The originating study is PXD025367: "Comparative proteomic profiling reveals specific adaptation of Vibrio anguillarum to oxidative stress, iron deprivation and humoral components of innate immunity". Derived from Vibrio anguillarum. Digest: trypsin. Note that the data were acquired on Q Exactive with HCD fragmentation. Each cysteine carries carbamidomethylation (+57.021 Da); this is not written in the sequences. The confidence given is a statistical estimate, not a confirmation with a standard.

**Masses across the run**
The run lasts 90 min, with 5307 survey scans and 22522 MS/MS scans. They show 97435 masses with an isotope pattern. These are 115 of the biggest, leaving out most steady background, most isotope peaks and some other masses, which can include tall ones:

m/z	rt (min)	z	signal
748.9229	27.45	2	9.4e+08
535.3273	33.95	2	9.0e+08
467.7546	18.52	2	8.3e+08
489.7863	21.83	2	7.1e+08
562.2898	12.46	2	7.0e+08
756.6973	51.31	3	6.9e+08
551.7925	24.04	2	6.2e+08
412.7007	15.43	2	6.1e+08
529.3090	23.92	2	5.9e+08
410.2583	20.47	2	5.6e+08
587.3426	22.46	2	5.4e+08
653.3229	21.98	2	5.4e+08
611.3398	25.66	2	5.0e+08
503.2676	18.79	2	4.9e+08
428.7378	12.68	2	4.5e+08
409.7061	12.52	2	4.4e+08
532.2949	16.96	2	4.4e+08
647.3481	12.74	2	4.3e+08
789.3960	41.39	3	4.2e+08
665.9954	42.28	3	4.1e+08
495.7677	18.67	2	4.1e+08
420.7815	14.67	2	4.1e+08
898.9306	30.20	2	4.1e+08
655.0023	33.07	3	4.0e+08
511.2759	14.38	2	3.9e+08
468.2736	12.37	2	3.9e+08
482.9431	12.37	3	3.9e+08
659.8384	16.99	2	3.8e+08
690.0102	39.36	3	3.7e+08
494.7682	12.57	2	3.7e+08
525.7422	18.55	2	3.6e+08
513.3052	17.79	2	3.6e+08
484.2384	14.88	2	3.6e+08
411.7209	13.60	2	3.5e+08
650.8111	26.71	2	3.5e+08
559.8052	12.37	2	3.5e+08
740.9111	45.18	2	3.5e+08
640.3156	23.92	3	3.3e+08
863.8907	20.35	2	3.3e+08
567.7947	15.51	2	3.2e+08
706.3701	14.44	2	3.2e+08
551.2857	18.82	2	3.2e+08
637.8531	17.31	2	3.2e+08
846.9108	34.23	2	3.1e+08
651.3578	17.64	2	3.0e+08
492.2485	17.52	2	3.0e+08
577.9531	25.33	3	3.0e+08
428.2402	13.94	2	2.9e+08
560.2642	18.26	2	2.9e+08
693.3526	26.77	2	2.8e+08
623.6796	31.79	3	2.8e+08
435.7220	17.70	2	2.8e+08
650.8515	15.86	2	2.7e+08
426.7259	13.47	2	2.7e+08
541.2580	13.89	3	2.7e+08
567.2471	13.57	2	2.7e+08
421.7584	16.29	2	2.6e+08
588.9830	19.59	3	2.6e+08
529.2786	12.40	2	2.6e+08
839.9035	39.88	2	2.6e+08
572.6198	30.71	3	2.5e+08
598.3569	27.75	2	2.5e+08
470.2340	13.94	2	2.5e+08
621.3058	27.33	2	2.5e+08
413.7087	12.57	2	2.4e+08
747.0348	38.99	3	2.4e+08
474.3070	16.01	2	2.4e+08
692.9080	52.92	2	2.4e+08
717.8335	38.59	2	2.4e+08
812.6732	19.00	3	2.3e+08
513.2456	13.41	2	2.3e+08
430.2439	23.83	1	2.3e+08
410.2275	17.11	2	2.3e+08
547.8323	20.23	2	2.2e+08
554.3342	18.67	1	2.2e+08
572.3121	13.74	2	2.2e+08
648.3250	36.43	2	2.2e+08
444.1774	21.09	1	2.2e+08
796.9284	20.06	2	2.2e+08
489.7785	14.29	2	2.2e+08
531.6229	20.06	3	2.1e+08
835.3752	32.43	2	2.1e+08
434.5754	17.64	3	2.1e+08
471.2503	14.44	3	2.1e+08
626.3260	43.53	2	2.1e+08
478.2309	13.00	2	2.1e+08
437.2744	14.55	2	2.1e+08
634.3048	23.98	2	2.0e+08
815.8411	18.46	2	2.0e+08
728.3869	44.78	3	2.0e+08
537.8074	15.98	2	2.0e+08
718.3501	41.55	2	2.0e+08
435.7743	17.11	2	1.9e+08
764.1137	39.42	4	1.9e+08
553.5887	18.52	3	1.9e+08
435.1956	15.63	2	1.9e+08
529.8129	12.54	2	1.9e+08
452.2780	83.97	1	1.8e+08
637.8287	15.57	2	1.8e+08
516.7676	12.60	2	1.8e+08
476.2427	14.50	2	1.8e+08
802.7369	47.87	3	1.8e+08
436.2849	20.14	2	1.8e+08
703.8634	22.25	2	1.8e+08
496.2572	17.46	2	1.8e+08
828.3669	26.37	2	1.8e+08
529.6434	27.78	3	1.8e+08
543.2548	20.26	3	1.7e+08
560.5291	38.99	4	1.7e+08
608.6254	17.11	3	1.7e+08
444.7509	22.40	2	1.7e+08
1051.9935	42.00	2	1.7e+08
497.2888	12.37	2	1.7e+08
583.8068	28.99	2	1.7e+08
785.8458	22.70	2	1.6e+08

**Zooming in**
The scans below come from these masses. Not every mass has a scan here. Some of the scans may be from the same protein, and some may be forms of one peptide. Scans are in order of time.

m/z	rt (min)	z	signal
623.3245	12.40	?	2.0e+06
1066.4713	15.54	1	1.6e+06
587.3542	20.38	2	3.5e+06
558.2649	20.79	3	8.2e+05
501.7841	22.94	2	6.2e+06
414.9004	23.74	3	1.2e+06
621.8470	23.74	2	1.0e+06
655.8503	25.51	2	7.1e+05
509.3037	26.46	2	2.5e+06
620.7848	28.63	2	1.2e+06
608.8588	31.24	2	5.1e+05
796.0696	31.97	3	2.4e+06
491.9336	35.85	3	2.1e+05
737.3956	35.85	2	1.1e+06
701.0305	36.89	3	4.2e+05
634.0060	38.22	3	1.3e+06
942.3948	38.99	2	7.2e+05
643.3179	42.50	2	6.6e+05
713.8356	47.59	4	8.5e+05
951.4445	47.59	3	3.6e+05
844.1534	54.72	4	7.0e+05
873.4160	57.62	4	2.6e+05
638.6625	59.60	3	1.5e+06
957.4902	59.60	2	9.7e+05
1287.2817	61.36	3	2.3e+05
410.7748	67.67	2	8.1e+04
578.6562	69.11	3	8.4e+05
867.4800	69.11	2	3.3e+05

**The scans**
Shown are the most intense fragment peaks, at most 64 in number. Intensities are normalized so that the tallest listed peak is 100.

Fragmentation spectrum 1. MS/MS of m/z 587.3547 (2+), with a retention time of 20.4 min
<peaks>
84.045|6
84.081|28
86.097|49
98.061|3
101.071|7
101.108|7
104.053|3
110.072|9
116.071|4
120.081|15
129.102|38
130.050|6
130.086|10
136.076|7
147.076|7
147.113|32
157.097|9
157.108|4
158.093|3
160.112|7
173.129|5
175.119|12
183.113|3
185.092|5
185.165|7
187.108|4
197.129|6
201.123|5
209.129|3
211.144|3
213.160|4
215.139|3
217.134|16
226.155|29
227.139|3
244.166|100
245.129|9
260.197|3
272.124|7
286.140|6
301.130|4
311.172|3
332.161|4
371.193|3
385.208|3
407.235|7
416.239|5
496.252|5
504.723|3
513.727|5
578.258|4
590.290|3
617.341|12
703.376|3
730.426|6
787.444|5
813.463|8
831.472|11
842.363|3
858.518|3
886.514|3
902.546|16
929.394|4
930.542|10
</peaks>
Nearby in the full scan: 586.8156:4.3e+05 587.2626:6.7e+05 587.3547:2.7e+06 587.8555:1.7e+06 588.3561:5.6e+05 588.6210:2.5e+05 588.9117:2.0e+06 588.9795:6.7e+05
Fragment assignments: 84.05 -> immonium E-H2O | 84.08 -> immonium K-NH3 | 86.10 -> immonium L/I | 101.11 -> immonium K | 120.08 -> immonium F | 129.10 -> y1-H2O | 130.09 -> y1-NH3 | 147.11 -> y1 | 173.13 -> internal TV-CO | 183.11 -> internal TV-H2O | 197.13 -> internal VP | 201.12 -> internal TV | 215.14 -> internal IT | 226.16 -> y2-H2O | 227.14 -> y2-NH3 | 244.17 -> y2 | 407.24 -> b7-H2O++ | 416.24 -> b7++ | 617.34 -> b5 | 730.43 -> b6 | 813.46 -> b7-H2O | 831.47 -> b7 | 902.55 -> a8 | 930.54 -> b8
Proposed peptides: {"RFEAIITVPK": "99%"}

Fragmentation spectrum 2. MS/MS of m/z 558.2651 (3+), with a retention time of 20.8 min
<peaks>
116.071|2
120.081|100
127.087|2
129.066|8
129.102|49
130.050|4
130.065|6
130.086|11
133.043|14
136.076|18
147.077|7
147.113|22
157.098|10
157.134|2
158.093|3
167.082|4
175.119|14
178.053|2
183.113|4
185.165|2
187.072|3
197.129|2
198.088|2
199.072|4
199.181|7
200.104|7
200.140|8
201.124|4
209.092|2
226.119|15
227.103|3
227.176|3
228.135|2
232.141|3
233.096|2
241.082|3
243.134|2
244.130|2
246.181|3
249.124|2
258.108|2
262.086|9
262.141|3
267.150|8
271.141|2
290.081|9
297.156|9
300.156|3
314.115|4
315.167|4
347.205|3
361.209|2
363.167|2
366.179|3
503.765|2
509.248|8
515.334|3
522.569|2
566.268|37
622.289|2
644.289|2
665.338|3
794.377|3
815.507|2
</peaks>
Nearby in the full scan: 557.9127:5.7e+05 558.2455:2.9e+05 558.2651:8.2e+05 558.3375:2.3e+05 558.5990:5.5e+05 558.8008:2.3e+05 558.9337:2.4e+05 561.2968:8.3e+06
Fragment assignments: 120.08 -> immonium F | 129.10 -> internal VG-CO | 133.04 -> immonium C(cam) | 136.08 -> immonium Y | 157.10 -> internal VG | 158.09 -> y1-NH3 | 175.12 -> y1 | 200.14 -> internal NI-CO | 226.12 -> b2-H2O | 227.10 -> b2-NH3 | 228.14 -> internal NI | 232.14 -> y2 | 244.13 -> b2 | 249.12 -> internal TF | 262.09 -> internal CE-CO | 271.14 -> internal VGGG | 290.08 -> internal CE | 363.17 -> internal TFN | 509.25 -> y5 | 566.27 -> y6 | 665.34 -> y7 | 794.38 -> y8
Proposed peptides: {"DKTFNICEVGGGYGR": "99%"}

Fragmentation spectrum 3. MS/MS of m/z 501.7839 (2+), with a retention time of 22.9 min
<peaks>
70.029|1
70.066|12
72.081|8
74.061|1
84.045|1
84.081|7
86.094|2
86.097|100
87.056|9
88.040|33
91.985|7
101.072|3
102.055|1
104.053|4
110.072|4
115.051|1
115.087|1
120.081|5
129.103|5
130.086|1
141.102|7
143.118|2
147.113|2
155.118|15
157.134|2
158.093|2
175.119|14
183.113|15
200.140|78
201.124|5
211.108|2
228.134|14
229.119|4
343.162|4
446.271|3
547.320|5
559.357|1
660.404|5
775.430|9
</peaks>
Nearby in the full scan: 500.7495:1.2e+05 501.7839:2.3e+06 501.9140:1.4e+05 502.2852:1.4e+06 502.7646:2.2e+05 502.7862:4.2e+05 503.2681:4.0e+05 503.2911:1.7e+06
Fragment assignments: 74.06 -> immonium T | 86.10 -> immonium L/I | 87.06 -> a1 | 88.04 -> immonium D | 158.09 -> y1-NH3 | 175.12 -> y1 | 200.14 -> a2 | 201.12 -> internal ID-CO | 211.11 -> b2-NH3 | 228.13 -> b2 | 229.12 -> internal ID | 343.16 -> b3 | 446.27 -> y4 | 547.32 -> y5 | 660.40 -> y6 | 775.43 -> y7
Proposed peptides: {"NIDITSAIR": "99%"}

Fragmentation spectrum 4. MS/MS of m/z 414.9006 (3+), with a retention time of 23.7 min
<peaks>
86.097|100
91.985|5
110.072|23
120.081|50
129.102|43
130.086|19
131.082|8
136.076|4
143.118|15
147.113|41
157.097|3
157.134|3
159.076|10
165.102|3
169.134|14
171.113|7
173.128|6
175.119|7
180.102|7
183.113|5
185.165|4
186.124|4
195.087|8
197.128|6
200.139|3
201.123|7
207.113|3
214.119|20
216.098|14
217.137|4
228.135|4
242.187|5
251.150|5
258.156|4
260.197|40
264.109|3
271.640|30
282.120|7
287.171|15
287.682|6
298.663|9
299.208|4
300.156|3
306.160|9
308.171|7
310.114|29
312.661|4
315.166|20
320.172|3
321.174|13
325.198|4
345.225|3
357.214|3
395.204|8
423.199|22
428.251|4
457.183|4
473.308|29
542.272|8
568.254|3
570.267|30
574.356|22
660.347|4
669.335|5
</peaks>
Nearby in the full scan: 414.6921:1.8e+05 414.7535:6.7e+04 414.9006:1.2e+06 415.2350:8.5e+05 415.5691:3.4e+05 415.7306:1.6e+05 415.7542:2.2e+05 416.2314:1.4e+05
Fragment assignments: 86.10 -> immonium L/I | 110.07 -> immonium H | 120.08 -> immonium F | 129.10 -> y1-H2O | 130.09 -> y1-NH3 | 131.08 -> internal TG-CO | 147.11 -> y1 | 157.10 -> internal GV | 159.08 -> internal TG | 173.13 -> internal VT-CO | 183.11 -> internal VT-H2O | 195.09 -> internal GH | 201.12 -> internal VT | 214.12 -> internal GGV | 216.10 -> internal TGG | 242.19 -> y2-H2O | 251.15 -> internal HL | 260.20 -> y2 | 282.12 -> a3 | 287.68 -> y6++ | 308.17 -> internal GHL | 310.11 -> b3 | 315.17 -> internal VTGG | 395.20 -> a4 | 423.20 -> b4 | 473.31 -> y5 | 542.27 -> a5 | 570.27 -> b5 | 574.36 -> y6 | 669.34 -> b6
Proposed peptides: {"N[+0.9840]GHLFVTGGVIK": "98%"}

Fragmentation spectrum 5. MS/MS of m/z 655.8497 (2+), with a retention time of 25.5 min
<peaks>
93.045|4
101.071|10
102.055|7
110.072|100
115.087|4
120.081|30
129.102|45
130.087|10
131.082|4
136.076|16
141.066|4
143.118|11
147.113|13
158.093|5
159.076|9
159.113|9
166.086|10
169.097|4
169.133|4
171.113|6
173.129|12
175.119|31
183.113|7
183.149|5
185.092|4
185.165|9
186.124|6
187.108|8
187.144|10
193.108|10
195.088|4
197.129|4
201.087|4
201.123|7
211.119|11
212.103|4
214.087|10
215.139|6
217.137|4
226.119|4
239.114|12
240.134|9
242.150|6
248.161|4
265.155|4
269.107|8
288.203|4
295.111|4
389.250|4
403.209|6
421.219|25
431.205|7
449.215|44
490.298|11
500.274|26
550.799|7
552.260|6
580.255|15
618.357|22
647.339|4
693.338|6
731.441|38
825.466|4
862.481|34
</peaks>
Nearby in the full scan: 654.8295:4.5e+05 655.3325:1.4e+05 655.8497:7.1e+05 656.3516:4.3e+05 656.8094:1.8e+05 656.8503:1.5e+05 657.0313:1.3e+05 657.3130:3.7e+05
Fragment assignments: 101.07 -> immonium Q | 110.07 -> immonium H | 158.09 -> y1-NH3 | 173.13 -> internal VT-CO | 175.12 -> y1 | 183.11 -> a2 | 187.14 -> internal TL-CO | 197.13 -> internal TL-H2O | 201.12 -> internal VT | 211.12 -> internal TH-CO | 215.14 -> internal TL | 239.11 -> internal TH | 242.15 -> internal IQ | 269.11 -> internal HM | 288.20 -> y2 | 389.25 -> y3 | 421.22 -> a4 | 431.21 -> b4-H2O | 449.22 -> b4 | 490.30 -> y4 | 500.27 -> y8++ | 550.80 -> y9++ | 552.26 -> a5 | 580.26 -> b5 | 618.36 -> y5 | 647.34 -> p-NH3++ | 693.34 -> b6 | 731.44 -> y6 | 862.48 -> y7
Proposed peptides: {"[-17.0265]-QVTHMIQTTLR": "99%"}

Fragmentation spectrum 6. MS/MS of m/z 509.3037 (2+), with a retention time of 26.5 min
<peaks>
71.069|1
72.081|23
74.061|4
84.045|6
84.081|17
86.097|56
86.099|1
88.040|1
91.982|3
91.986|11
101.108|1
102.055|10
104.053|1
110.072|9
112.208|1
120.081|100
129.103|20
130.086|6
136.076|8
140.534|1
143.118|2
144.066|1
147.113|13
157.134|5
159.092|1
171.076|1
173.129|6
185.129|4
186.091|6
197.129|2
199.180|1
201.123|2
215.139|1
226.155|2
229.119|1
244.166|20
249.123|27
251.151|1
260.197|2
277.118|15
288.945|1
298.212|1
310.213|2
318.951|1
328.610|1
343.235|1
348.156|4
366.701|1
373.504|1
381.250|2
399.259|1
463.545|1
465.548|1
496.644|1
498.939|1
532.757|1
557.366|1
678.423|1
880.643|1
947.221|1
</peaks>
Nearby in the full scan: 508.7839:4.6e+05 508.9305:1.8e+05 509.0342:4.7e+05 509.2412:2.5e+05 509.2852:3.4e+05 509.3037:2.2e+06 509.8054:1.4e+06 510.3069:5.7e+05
Fragment assignments: 72.08 -> immonium V | 74.06 -> immonium T | 84.05 -> immonium E-H2O | 84.08 -> immonium K-NH3 | 86.10 -> immonium L/I | 101.11 -> immonium K | 102.06 -> immonium E | 120.08 -> immonium F | 129.10 -> y1-H2O | 130.09 -> y1-NH3 | 147.11 -> y1 | 157.13 -> internal AI-CO | 173.13 -> internal TV-CO | 185.13 -> internal AI | 197.13 -> internal VP | 201.12 -> internal TV | 215.14 -> internal IT | 226.16 -> y2-H2O | 244.17 -> y2 | 249.12 -> a2 | 277.12 -> b2 | 298.21 -> internal AII | 343.24 -> y3 | 348.16 -> b3 | 399.26 -> internal AIIT | 557.37 -> y5
Proposed peptides: {"FEAIITVPK": "80%"}

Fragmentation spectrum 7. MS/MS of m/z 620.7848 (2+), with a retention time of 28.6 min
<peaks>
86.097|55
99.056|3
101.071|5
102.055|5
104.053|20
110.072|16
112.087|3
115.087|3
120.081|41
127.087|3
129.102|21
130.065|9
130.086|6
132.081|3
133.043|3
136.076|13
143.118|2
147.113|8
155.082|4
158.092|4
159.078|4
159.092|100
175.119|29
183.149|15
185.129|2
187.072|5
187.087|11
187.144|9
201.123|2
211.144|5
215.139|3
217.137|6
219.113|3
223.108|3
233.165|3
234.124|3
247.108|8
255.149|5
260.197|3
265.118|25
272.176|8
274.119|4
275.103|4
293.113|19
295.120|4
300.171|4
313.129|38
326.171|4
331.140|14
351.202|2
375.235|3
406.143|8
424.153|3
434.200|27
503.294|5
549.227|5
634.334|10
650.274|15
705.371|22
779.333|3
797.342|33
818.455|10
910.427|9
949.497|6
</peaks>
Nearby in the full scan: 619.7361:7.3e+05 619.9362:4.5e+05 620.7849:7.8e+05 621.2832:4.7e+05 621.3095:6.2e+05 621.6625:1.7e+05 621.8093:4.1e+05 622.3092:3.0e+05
Fragment assignments: 86.10 -> immonium L/I | 112.09 -> immonium R-NH3 | 120.08 -> immonium F | 158.09 -> y1-NH3 | 159.09 -> immonium W | 175.12 -> y1 | 272.18 -> internal WL-CO | 274.12 -> internal SW | 300.17 -> internal WL | 313.13 -> b3-H2O | 331.14 -> b3 | 434.20 -> y4 | 549.23 -> y5 | 650.27 -> y6 | 779.33 -> y7-H2O | 797.34 -> y7 | 910.43 -> y8
Proposed peptides: {"GSWLFTDSGDR": "99%"}
Probably co-isolated: EYMIAMQSLR, 2+, precursor 621.31. Ions: 293.11 -> b2 | 375.24 -> y3 | 424.15 -> b3 | 503.29 -> y4 | 634.33 -> y5 | 705.37 -> y6 | 818.46 -> y7 | 949.50 -> y8

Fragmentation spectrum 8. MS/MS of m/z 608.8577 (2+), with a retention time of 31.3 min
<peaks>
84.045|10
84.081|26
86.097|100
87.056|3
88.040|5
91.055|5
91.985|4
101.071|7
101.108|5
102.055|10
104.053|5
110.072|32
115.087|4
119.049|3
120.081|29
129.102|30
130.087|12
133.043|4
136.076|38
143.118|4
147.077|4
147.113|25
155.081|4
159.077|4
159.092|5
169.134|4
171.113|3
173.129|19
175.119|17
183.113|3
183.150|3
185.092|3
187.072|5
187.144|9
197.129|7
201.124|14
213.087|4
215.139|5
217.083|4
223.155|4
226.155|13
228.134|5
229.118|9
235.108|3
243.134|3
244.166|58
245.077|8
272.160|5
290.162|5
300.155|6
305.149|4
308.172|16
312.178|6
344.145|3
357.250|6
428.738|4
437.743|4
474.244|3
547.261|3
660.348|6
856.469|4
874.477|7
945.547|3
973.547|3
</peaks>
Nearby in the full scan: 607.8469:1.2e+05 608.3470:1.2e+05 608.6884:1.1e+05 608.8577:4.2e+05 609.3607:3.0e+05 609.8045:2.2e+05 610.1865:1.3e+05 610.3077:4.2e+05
Fragment assignments: 84.05 -> immonium E-H2O | 84.08 -> immonium K-NH3 | 86.10 -> immonium L/I | 101.11 -> immonium K | 102.06 -> immonium E | 120.08 -> immonium F | 129.10 -> y1-H2O | 130.09 -> y1-NH3 | 147.11 -> y1 | 226.16 -> y2-H2O | 244.17 -> y2 | 428.74 -> b7-H2O++ | 437.74 -> b7++ | 547.26 -> b4 | 660.35 -> b5 | 856.47 -> b7-H2O | 874.48 -> b7 | 945.55 -> a8 | 973.55 -> b8
Proposed peptides: {"[+43.0058]-RFEAIITVPK": "50%"}

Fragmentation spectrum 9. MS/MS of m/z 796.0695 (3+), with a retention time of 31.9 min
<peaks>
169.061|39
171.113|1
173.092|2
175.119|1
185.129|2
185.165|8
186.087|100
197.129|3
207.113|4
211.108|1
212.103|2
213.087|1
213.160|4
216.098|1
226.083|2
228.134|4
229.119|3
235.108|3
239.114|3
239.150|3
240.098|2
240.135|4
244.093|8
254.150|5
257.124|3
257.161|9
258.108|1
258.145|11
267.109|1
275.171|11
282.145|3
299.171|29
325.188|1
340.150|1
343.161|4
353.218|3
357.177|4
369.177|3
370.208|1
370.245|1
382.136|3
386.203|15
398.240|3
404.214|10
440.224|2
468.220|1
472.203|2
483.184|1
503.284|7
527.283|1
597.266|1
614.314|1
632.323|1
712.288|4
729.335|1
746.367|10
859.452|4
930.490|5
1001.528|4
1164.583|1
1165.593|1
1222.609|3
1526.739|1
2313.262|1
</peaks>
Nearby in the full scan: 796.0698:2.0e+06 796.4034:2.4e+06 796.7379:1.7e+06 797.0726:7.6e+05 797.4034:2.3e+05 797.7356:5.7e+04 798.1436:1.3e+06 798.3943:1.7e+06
Fragment assignments: 169.06 -> b2-NH3 | 171.11 -> internal VA | 173.09 -> internal AT | 185.13 -> internal AI | 185.17 -> internal LV-CO | 186.09 -> b2 | 207.11 -> internal YA-CO | 213.16 -> internal LV | 216.10 -> internal NE-CO | 226.08 -> internal NE-H2O | 228.13 -> internal IN | 229.12 -> internal DL | 235.11 -> internal YA | 239.11 -> internal TH | 240.10 -> internal EQ-H2O | 244.09 -> internal NE | 257.16 -> y2-H2O | 258.11 -> internal EQ | 258.15 -> y2-NH3 | 267.11 -> internal HE | 275.17 -> y2 | 282.15 -> b3-NH3 | 299.17 -> b3 | 343.16 -> internal NEV | 357.18 -> internal INE | 370.21 -> internal AAIN | 370.25 -> a4 | 382.14 -> internal HED | 386.20 -> y3-H2O | 398.24 -> b4 | 404.21 -> y3 | 472.20 -> internal NEVE | 483.18 -> internal THED | 503.28 -> y4 | 614.31 -> y5-H2O | 632.32 -> y5 | 729.34 -> y6-NH3 | 746.37 -> y6 | 859.45 -> y7 | 930.49 -> y8 | 1001.53 -> y9 | 1164.58 -> y10 | 1165.59 -> y10 isotope | 1222.61 -> b12
Proposed peptides: {"GQLVASATHEDLYAAINEVEQK": "99%"}

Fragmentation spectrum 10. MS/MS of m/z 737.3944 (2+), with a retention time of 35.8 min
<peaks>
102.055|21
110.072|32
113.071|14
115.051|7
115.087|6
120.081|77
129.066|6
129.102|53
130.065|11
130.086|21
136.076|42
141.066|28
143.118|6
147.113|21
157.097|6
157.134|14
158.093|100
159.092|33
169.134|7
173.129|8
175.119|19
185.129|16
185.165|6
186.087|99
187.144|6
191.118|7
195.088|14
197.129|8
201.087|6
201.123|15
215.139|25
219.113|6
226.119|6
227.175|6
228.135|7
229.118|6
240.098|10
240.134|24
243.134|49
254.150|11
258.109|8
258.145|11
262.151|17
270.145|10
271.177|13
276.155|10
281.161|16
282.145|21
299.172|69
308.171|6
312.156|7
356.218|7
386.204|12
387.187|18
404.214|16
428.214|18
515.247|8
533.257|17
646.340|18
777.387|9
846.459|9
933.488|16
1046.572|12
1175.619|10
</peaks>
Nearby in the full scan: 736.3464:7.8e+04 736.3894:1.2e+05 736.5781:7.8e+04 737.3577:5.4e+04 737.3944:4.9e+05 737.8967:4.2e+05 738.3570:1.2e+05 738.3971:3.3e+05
Fragment assignments: 102.06 -> immonium E | 129.10 -> y1-H2O | 130.09 -> y1-NH3 | 147.11 -> y1 | 157.13 -> internal AL-CO | 158.09 -> a2 | 173.13 -> internal LS-CO | 185.13 -> internal AL | 186.09 -> b2 | 201.12 -> internal LS | 215.14 -> internal LE-CO | 227.18 -> internal LL | 240.10 -> internal EQ-H2O | 243.13 -> internal LE | 258.11 -> internal EQ | 258.15 -> y2-H2O | 271.18 -> a3 | 276.16 -> y2 | 281.16 -> b3-H2O | 282.15 -> b3-NH3 | 299.17 -> b3 | 356.22 -> internal LEL | 386.20 -> y3-H2O | 387.19 -> y3-NH3 | 404.21 -> y3 | 428.21 -> b4 | 515.25 -> y4-H2O | 533.26 -> y4 | 646.34 -> y5 | 846.46 -> y7 | 933.49 -> y8 | 1046.57 -> y9 | 1175.62 -> y10
Proposed peptides: {"NALELSSLLEQEK": "99%"}

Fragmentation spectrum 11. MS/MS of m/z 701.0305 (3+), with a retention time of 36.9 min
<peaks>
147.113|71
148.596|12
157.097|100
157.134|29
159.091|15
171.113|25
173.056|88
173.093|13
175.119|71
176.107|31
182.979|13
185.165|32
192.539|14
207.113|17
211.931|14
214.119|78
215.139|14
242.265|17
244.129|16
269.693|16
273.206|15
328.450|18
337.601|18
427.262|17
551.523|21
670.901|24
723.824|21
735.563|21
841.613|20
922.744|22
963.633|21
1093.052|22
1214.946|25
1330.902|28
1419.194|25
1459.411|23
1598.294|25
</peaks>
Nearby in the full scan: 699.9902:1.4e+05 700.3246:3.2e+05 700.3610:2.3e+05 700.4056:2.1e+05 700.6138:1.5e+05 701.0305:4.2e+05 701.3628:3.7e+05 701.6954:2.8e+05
Fragment assignments: no ion series assigned
Proposed peptides: no confident match

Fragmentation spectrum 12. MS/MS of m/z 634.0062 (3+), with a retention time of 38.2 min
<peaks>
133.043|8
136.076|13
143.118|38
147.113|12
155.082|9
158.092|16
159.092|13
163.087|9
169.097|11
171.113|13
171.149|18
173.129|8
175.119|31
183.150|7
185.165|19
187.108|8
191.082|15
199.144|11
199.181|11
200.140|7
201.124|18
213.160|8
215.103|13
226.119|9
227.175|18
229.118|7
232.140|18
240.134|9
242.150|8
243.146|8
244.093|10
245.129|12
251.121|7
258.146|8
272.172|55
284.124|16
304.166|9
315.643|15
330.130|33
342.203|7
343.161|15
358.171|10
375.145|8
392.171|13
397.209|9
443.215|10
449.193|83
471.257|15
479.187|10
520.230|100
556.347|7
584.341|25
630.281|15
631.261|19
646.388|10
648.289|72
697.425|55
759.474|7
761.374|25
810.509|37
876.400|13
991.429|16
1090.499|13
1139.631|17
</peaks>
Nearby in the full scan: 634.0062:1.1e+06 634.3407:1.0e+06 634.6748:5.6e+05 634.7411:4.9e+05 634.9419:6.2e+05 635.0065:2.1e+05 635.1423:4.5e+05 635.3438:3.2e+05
Fragment assignments: 133.04 -> immonium C(cam) | 158.09 -> y1-NH3 | 175.12 -> y1 | 185.17 -> internal IV-CO | 187.11 -> internal VD-CO | 199.18 -> internal IL-CO | 201.12 -> internal DI-CO | 213.16 -> internal IV | 215.10 -> internal VD | 226.12 -> b2-NH3 | 227.18 -> internal IL | 229.12 -> internal DI | 232.14 -> y2 | 242.15 -> internal IQ | 243.15 -> b2 | 330.13 -> internal VDD | 342.20 -> internal DIL | 343.16 -> internal NDI | 358.17 -> b3 | 375.15 -> y3-NH3 | 392.17 -> y3 | 443.22 -> internal IVDD | 449.19 -> y4 | 471.26 -> b4 | 520.23 -> y5 | 556.35 -> a5 | 584.34 -> b5 | 631.26 -> y6-NH3 | 648.29 -> y6 | 697.43 -> b6 | 761.37 -> y7 | 810.51 -> b7 | 876.40 -> y8 | 991.43 -> y9 | 1090.50 -> y10 | 1139.63 -> b10
Proposed peptides: {"KNDILLIVDDIQAGCGR": "99%"}

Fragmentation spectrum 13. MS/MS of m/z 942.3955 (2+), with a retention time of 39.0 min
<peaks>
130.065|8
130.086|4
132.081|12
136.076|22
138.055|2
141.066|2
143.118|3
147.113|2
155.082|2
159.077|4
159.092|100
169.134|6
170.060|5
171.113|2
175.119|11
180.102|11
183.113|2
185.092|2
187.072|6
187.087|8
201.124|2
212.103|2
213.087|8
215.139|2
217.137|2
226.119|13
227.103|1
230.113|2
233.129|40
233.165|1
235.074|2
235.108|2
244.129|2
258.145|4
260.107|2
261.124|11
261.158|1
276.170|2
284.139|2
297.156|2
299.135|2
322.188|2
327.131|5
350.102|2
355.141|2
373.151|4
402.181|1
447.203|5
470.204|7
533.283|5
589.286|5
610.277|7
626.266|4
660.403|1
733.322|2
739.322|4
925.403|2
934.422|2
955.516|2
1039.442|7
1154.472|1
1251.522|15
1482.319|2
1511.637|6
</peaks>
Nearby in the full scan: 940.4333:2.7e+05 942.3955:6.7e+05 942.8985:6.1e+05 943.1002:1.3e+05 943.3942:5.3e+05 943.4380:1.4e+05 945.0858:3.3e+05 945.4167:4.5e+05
Fragment assignments: 136.08 -> immonium Y | 159.08 -> a2 | 159.09 -> immonium W | 175.12 -> y1 | 185.09 -> internal PD-CO | 187.07 -> b2 | 213.09 -> internal PD | 233.13 -> internal PY-CO | 261.12 -> internal PY | 284.14 -> internal WP | 322.19 -> y2 | 327.13 -> internal PDN | 355.14 -> b3-H2O | 373.15 -> b3 | 447.20 -> internal WPY | 470.20 -> b4 | 610.28 -> y4 | 626.27 -> y9++ | 739.32 -> y5 | 925.40 -> y6 | 1039.44 -> y7 | 1154.47 -> y8 | 1251.52 -> y9 | 1511.64 -> y11
Proposed peptides: {"GEWPYPDNWECQFR": "99%"}

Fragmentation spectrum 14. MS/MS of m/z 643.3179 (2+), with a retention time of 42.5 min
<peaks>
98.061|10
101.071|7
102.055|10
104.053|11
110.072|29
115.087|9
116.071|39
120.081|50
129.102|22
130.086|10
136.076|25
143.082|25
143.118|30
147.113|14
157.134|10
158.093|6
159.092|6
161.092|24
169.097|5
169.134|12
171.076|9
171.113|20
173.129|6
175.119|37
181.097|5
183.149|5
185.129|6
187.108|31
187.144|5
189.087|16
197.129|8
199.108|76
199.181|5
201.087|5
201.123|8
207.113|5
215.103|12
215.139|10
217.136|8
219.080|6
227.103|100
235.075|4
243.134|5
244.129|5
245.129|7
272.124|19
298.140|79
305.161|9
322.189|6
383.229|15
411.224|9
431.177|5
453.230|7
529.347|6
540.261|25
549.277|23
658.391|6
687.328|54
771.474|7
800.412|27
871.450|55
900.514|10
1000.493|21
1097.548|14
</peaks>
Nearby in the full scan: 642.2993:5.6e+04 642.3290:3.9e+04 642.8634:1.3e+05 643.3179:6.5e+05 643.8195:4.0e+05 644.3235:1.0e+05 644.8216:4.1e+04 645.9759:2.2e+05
Fragment assignments: 102.06 -> immonium E | 104.05 -> immonium M | 120.08 -> immonium F | 158.09 -> y1-NH3 | 161.09 -> a2 | 171.08 -> b2-H2O | 175.12 -> y1 | 189.09 -> b2 | 298.14 -> internal PEA | 305.16 -> y2-NH3 | 322.19 -> y2 | 411.22 -> internal PEAI | 453.23 -> y3 | 540.26 -> y4 | 549.28 -> y9++ | 687.33 -> y5 | 800.41 -> y6 | 871.45 -> y7 | 1000.49 -> y8 | 1097.55 -> y9
Proposed peptides: {"STPEAIFSMFR": "99%"}

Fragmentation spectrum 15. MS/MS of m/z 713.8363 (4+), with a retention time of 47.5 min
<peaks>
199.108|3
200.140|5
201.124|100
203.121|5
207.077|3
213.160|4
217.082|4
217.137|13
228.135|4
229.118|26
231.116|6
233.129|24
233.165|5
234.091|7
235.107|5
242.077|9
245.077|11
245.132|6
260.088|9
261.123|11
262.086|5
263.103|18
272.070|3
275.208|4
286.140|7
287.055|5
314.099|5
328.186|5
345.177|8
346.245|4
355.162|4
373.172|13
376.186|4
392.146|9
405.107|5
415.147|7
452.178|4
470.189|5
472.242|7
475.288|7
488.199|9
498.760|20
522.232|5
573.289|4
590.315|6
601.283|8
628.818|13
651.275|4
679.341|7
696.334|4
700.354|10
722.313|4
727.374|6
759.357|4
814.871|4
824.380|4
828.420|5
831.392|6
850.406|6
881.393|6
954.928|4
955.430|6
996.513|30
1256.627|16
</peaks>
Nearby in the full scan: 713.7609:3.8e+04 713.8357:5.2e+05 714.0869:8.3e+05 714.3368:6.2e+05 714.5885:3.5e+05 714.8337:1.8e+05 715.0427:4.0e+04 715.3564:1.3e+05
Fragment assignments: 199.11 -> internal TP | 200.14 -> internal AK | 201.12 -> a2 | 203.12 -> internal VM-CO | 213.16 -> internal IV | 217.08 -> internal DE-CO | 217.14 -> internal MI-CO | 229.12 -> b2 | 231.12 -> internal VM | 233.13 -> internal PY-CO | 234.09 -> internal CT-CO | 235.11 -> internal FD-CO | 242.08 -> internal GSD-H2O | 245.08 -> internal DE | 245.13 -> internal MI | 260.09 -> internal GSD | 261.12 -> internal PY | 262.09 -> internal CT | 263.10 -> internal FD | 275.21 -> y2 | 286.14 -> b3 | 328.19 -> internal DIV | 345.18 -> a4 | 346.25 -> y3 | 355.16 -> b4-H2O | 373.17 -> b4 | 376.19 -> internal IFD | 392.15 -> internal FDE | 405.11 -> internal DEC | 470.19 -> b5-H2O | 475.29 -> y4 | 488.20 -> b5 | 498.76 -> y9++ | 522.23 -> internal PATHD | 573.29 -> y5-NH3 | 590.32 -> y5 | 601.28 -> b6 | 628.82 -> y11++ | 651.28 -> internal PATHDE | 679.34 -> y12++ | 700.35 -> b7 | 727.37 -> y6 | 759.36 -> y13++ | 814.87 -> y14-H2O++ | 828.42 -> y7 | 831.39 -> b8 | 881.39 -> y15++ | 954.93 -> y16++ | 955.43 -> y16++ isotope | 996.51 -> y9 | 1256.63 -> y11
Proposed peptides: {"DLGSDIVMIFDECTPYPATHDEAKK": "99%"}

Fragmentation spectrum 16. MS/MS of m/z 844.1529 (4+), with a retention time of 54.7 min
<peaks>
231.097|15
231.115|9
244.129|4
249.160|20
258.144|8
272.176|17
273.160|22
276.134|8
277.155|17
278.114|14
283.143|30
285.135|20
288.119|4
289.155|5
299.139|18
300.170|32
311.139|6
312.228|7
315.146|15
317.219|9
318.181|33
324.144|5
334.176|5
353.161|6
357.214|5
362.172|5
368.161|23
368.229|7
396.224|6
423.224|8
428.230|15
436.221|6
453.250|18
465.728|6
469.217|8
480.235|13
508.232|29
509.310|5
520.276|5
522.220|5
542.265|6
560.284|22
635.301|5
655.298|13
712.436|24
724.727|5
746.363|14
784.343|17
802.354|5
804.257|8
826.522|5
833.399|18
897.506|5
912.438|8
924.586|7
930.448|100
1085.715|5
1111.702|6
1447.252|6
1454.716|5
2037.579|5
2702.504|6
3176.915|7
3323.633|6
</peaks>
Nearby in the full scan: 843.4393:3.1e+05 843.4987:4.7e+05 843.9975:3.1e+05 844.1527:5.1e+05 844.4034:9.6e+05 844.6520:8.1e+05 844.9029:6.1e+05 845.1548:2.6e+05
Fragment assignments: 258.14 -> y2-H2O | 300.17 -> b3-H2O | 318.18 -> b3 | 357.21 -> internal LDK | 368.16 -> internal GFY | 423.22 -> y3 | 465.73 -> y7++ | 508.23 -> internal PSWH | 520.28 -> internal LDKY | 522.22 -> internal DKYD | 560.28 -> y4 | 655.30 -> internal PSWHF | 746.36 -> y5 | 784.34 -> internal PSWHFE | 833.40 -> y6 | 912.44 -> y7-H2O | 930.45 -> y7
Proposed peptides: {"IGFYYNGDEFDLDKYDIYIVPSWHFEK": "60%"}
Probably co-isolated: IWQFSVVLPNAIIGK, 2+, precursor 843.00. Ions: 317.22 -> y3 | 428.23 -> b3 | 712.44 -> y7 | 924.59 -> y9

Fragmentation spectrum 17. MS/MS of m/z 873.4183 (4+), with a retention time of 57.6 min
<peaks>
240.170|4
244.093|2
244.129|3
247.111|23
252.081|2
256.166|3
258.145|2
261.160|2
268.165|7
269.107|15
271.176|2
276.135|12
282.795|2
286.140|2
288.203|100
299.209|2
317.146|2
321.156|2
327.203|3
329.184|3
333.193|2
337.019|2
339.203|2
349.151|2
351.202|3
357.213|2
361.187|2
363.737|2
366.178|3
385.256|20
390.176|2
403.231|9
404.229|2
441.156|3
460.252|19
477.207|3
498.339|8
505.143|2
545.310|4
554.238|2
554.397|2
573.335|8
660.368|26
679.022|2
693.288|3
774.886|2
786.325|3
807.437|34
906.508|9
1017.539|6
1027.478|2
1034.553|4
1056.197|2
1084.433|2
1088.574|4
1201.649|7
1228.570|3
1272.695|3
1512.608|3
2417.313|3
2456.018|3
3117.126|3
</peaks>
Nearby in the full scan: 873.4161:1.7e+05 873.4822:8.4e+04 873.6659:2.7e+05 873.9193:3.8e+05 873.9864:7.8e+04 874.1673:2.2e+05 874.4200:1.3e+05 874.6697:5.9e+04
Fragment assignments: 258.15 -> internal SLG | 268.17 -> internal GPI | 269.11 -> b2 | 271.18 -> y2-NH3 | 276.14 -> internal FQ | 286.14 -> internal GDL | 288.20 -> y2 | 349.15 -> internal SGGF | 366.18 -> internal DLH | 390.18 -> internal GGFQ | 403.23 -> y3 | 441.16 -> b4 | 460.25 -> y4 | 554.24 -> b5 | 573.34 -> y5 | 660.37 -> y6 | 807.44 -> y7 | 906.51 -> y8 | 1017.54 -> y9-NH3 | 1034.55 -> y9 | 1084.43 -> b9 | 1512.61 -> b12
Proposed peptides: {"MHGDLHDFMNWQGPILTDSGGFQVFSLGDIR": "90%"}

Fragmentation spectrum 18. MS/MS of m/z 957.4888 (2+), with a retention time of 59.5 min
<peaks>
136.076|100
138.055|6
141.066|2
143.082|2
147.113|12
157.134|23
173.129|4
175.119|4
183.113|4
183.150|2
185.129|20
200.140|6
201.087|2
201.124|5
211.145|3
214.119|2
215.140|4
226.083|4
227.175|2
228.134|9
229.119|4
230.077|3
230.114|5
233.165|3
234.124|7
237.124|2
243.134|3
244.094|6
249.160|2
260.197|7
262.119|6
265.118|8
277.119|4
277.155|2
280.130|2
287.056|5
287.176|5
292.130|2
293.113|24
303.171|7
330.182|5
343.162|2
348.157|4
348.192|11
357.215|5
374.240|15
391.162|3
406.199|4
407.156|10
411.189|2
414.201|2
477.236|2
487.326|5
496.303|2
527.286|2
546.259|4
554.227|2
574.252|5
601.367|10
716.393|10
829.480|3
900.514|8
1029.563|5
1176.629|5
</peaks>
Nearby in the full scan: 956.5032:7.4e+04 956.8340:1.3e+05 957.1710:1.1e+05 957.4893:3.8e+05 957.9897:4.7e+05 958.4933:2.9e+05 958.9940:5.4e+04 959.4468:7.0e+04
Fragment assignments: 136.08 -> immonium Y | 147.11 -> y1 | 157.13 -> a2 | 185.13 -> b2 | 200.14 -> internal NL-CO | 201.09 -> internal EA | 201.12 -> internal ID-CO | 226.08 -> internal EN-H2O | 228.13 -> internal NL | 229.12 -> internal ID | 230.08 -> internal DN | 234.12 -> internal NF-CO | 244.09 -> internal EN | 249.16 -> internal LY-CO | 260.20 -> y2 | 262.12 -> internal NF | 265.12 -> internal YE-CO | 277.12 -> internal FE | 277.16 -> internal LY | 293.11 -> internal YE | 330.18 -> b3-H2O | 343.16 -> internal IDN | 348.16 -> internal FEA | 348.19 -> b3 | 357.22 -> y3-NH3 | 374.24 -> y3 | 391.16 -> internal ENF | 406.20 -> internal LYE | 407.16 -> internal YEN | 414.20 -> internal AIDN | 477.24 -> b4 | 487.33 -> y4 | 554.23 -> internal YENF | 574.25 -> b5-NH3 | 601.37 -> y5 | 716.39 -> y6 | 829.48 -> y7 | 900.51 -> y8 | 1029.56 -> y9 | 1176.63 -> y10
Proposed peptides: {"ALYENFFEAIDNLNLK": "99%"}

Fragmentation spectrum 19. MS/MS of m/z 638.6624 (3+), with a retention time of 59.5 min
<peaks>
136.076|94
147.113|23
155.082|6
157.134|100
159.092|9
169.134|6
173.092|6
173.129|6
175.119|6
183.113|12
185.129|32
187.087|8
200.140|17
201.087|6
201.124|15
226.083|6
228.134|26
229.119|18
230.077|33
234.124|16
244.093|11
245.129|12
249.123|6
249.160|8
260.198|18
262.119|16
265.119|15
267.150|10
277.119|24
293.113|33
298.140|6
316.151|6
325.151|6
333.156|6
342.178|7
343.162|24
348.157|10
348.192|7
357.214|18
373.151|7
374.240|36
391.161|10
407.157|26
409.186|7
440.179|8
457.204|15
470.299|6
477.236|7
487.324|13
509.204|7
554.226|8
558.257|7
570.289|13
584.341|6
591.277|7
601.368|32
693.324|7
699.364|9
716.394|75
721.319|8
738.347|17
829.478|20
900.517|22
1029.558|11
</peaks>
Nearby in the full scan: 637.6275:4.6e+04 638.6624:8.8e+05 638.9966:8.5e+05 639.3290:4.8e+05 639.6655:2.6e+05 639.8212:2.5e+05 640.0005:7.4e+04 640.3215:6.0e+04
The same neutral mass as scan 18, at another charge and at about the same time. The peaks in common include scan 18's y2, y3, y4, y5, y6, y7, y8 and y9.
Fragment assignments: 136.08 -> immonium Y | 147.11 -> y1 | 157.13 -> a2 | 173.09 -> internal EA-CO | 185.13 -> b2 | 200.14 -> internal NL-CO | 201.09 -> internal EA | 201.12 -> internal ID-CO | 226.08 -> internal EN-H2O | 228.13 -> internal NL | 229.12 -> internal ID | 230.08 -> internal DN | 234.12 -> internal NF-CO | 244.09 -> internal EN | 249.12 -> internal FE-CO | 260.20 -> y2 | 262.12 -> internal NF | 265.12 -> internal YE-CO | 277.12 -> internal FE | 293.11 -> internal YE | 342.18 -> internal NLN | 343.16 -> internal IDN | 348.16 -> internal FEA | 348.19 -> b3 | 357.21 -> y3-NH3 | 373.15 -> internal ENF-H2O | 374.24 -> y3 | 391.16 -> internal ENF | 407.16 -> internal YEN | 409.19 -> internal NFF | 457.20 -> internal DNLN | 470.30 -> y4-NH3 | 477.24 -> b4 | 487.32 -> y4 | 554.23 -> internal YENF | 584.34 -> y5-NH3 | 591.28 -> b5 | 601.37 -> y5 | 699.36 -> y6-NH3 | 716.39 -> y6 | 721.32 -> b6-NH3 | 738.35 -> b6 | 829.48 -> y7 | 900.52 -> y8 | 1029.56 -> y9
Proposed peptides: {"ALYENFFEAIDNLNLK": "99%"}

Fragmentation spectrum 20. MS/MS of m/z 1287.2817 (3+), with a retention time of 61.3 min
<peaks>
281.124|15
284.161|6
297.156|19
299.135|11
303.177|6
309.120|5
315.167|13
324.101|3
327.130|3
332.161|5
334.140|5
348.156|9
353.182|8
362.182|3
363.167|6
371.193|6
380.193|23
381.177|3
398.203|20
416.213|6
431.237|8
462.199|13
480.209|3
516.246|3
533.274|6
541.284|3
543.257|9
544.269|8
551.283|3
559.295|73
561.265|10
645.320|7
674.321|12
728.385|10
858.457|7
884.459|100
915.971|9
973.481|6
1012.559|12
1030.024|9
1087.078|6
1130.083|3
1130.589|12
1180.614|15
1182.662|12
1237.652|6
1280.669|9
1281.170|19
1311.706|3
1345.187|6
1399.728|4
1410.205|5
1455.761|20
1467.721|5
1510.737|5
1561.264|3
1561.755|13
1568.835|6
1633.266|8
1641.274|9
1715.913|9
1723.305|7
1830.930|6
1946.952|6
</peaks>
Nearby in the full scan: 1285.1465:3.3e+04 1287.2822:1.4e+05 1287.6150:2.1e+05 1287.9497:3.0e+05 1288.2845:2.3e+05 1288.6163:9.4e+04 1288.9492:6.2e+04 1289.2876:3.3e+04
Fragment assignments: 297.16 -> b3-H2O | 303.18 -> y2 | 315.17 -> b3 | 324.10 -> internal YC | 398.20 -> b4-H2O | 416.21 -> b4 | 431.24 -> y3 | 480.21 -> internal NTTY | 541.28 -> y4-H2O | 559.30 -> y4 | 561.27 -> b5-H2O | 674.32 -> y5 | 728.39 -> y13++ | 858.46 -> y15++ | 884.46 -> y7 | 915.97 -> y16++ | 973.48 -> y17++ | 1012.56 -> y8 | 1030.02 -> y18++ | 1130.08 -> y20++ | 1180.61 -> y21++ | 1182.66 -> y10 | 1280.67 -> y23++ | 1281.17 -> y23++ isotope | 1311.71 -> y11 | 1345.19 -> y24++ | 1455.76 -> y13 | 1510.74 -> y27++ | 1561.26 -> y28++ | 1568.84 -> y14 | 1641.27 -> y29++ | 1715.91 -> y15 | 1830.93 -> y16
Proposed peptides: {"VNTTYCTSDEESLTSLLDDFIGSEGLKPIDQQQR": "99%"}

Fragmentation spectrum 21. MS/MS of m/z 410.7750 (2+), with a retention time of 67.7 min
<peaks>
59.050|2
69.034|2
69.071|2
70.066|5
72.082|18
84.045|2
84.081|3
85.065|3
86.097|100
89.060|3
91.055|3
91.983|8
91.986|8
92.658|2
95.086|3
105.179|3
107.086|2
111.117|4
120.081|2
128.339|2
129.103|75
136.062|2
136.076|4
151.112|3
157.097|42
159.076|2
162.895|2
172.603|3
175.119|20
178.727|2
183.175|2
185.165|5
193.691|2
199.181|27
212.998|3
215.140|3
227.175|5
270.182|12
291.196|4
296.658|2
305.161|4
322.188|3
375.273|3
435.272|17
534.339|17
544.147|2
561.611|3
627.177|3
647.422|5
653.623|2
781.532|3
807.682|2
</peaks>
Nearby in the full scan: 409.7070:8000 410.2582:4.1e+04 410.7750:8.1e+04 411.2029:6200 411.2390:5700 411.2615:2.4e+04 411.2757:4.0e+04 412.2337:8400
Fragment assignments: no ion series assigned
Proposed peptides: not identified

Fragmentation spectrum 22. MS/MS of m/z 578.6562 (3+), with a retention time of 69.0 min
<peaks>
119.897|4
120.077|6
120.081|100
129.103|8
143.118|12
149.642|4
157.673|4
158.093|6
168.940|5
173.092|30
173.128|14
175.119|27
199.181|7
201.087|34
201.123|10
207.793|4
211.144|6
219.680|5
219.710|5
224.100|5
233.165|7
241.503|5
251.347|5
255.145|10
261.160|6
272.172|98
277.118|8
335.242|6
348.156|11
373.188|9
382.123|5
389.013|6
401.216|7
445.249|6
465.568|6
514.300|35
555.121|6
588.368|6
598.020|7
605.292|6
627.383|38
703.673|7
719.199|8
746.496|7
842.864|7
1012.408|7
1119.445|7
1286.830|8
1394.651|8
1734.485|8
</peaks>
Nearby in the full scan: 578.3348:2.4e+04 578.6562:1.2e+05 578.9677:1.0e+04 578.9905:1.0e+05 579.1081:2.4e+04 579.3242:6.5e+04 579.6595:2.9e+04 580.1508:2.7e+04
Fragment assignments: 120.08 -> immonium F | 158.09 -> y1-NH3 | 173.09 -> a2 | 173.13 -> internal SL-CO | 175.12 -> y1 | 201.09 -> b2 | 201.12 -> internal SL | 233.17 -> internal FL-CO | 255.15 -> y2-NH3 | 261.16 -> internal FL | 272.17 -> y2 | 277.12 -> internal EF | 348.16 -> b3 | 401.22 -> y3 | 514.30 -> y4 | 627.38 -> y5
Proposed peptides: {"AEFLAVFESLILEPR": "99%"}

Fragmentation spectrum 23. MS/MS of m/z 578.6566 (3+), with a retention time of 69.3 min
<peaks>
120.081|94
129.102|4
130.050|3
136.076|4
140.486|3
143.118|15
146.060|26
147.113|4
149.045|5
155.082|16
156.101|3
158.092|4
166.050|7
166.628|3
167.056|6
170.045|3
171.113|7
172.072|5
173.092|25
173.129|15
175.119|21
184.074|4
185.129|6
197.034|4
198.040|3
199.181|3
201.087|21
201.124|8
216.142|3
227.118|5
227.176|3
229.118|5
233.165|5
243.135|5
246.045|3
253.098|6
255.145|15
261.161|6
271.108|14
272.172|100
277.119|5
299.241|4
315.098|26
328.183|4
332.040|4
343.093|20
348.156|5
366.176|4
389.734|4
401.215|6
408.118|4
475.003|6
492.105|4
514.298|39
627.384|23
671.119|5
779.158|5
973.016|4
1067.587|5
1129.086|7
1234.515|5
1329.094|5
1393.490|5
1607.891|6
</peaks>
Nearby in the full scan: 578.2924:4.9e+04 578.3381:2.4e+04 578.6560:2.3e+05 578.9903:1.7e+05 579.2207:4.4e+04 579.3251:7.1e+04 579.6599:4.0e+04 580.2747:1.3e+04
Same precursor as scan 22 and at about the same time. Recurring here: that scan's b2, b3, y1, y2, y3, y4 and y5.
Fragment assignments: 120.08 -> immonium F | 143.12 -> internal AV-CO | 158.09 -> y1-NH3 | 171.11 -> internal AV | 173.09 -> a2 | 173.13 -> internal SL-CO | 175.12 -> y1 | 185.13 -> internal LA | 199.18 -> internal LI-CO | 201.09 -> b2 | 201.12 -> internal SL | 227.18 -> internal LI | 233.17 -> internal FL-CO | 243.14 -> internal LE | 255.15 -> y2-NH3 | 261.16 -> internal FL | 272.17 -> y2 | 277.12 -> internal EF | 348.16 -> b3 | 401.22 -> y3 | 514.30 -> y4 | 627.38 -> y5
Proposed peptides: {"AEFLAVFESLILEPR": "99%"}

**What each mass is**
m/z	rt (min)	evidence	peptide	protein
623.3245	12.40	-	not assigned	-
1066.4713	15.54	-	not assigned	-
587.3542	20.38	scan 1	RFEAIITVPK	raiA
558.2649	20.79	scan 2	DKTFNICEVGGGYGR	Sugar O-methyltransferase (A0ABD4QVY8)
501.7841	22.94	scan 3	NIDITSAIR	raiA
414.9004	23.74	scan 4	N[+0.9840]GHLFVTGGVIK	tgt
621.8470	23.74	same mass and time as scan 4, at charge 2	N[+0.9840]GHLFVTGGVIK	tgt
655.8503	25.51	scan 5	[-17.0265]-QVTHMIQTTLR	ectB
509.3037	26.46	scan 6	FEAIITVPK (uncertain)	raiA, if the peptide is right
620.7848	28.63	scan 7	GSWLFTDSGDR	ectB
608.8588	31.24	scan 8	[+43.0058]-RFEAIITVPK (only a guess)	raiA, if the peptide is right
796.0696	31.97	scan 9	GQLVASATHEDLYAAINEVEQK	raiA
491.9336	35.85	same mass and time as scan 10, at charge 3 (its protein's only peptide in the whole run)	NALELSSLLEQEK	Flagellar protein FlgN (A0ABR9Z1S6) (rests on one peptide)
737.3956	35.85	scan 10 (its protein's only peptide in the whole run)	NALELSSLLEQEK	Flagellar protein FlgN (A0ABR9Z1S6) (rests on one peptide)
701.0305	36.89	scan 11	not assigned	-
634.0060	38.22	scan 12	KNDILLIVDDIQAGCGR	ectB
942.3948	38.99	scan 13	GEWPYPDNWECQFR	Sugar O-methyltransferase (A0ABD4QVY8)
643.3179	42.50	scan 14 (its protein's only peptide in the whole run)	STPEAIFSMFR	GntR family transcriptional regulator (A0A191W3Q0) (rests on one peptide)
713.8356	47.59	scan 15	DLGSDIVMIFDECTPYPATHDEAKK	tgt
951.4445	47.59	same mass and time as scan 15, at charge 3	DLGSDIVMIFDECTPYPATHDEAKK	tgt
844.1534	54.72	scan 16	IGFYYNGDEFDLDKYDIYIVPSWHFEK (uncertain)	Sugar O-methyltransferase (A0ABD4QVY8), if the peptide is right
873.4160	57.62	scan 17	MHGDLHDFMNWQGPILTDSGGFQVFSLGDIR	tgt
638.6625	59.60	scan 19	ALYENFFEAIDNLNLK	Sugar O-methyltransferase (A0ABD4QVY8)
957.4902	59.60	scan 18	ALYENFFEAIDNLNLK	Sugar O-methyltransferase (A0ABD4QVY8)
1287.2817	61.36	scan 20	VNTTYCTSDEESLTSLLDDFIGSEGLKPIDQQQR	Sugar O-methyltransferase (A0ABD4QVY8)
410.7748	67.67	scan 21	not assigned	-
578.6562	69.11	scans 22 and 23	AEFLAVFESLILEPR	ectB
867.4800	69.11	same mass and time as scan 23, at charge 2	AEFLAVFESLILEPR	ectB

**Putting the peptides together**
- Scans 1, 3 and 9: 3 peptides of Ribosome-associated translation inhibitor RaiA (raiA, A0A289GA22). These scans cover residues 9-17 and 50-81 of its 108 residues. Scans 6 and 8 may belong here too.
- Scans 2, 13, 18, 19 and 20: 4 peptides of Sugar O-methyltransferase (PL14_11970, A0ABD4QVY8). These scans cover residues 40-89, 119-133 and 252-265 of its 371 residues. Scan 16 may belong here too.
- Scans 4, 15 and 17: 3 peptides of Queuine tRNA-ribosyltransferase (tgt, A0A1Y0P179). These scans cover residues 74-104, 135-159 and 276-287 of its 376 residues.
- Scans 5, 7, 12, 22 and 23: 4 peptides of Diaminobutyrate--2-oxoglutarate transaminase (ectB, A0A0P0J707). These scans cover residues 27-37, 82-96, 225-241 and 325-335 of its 421 residues.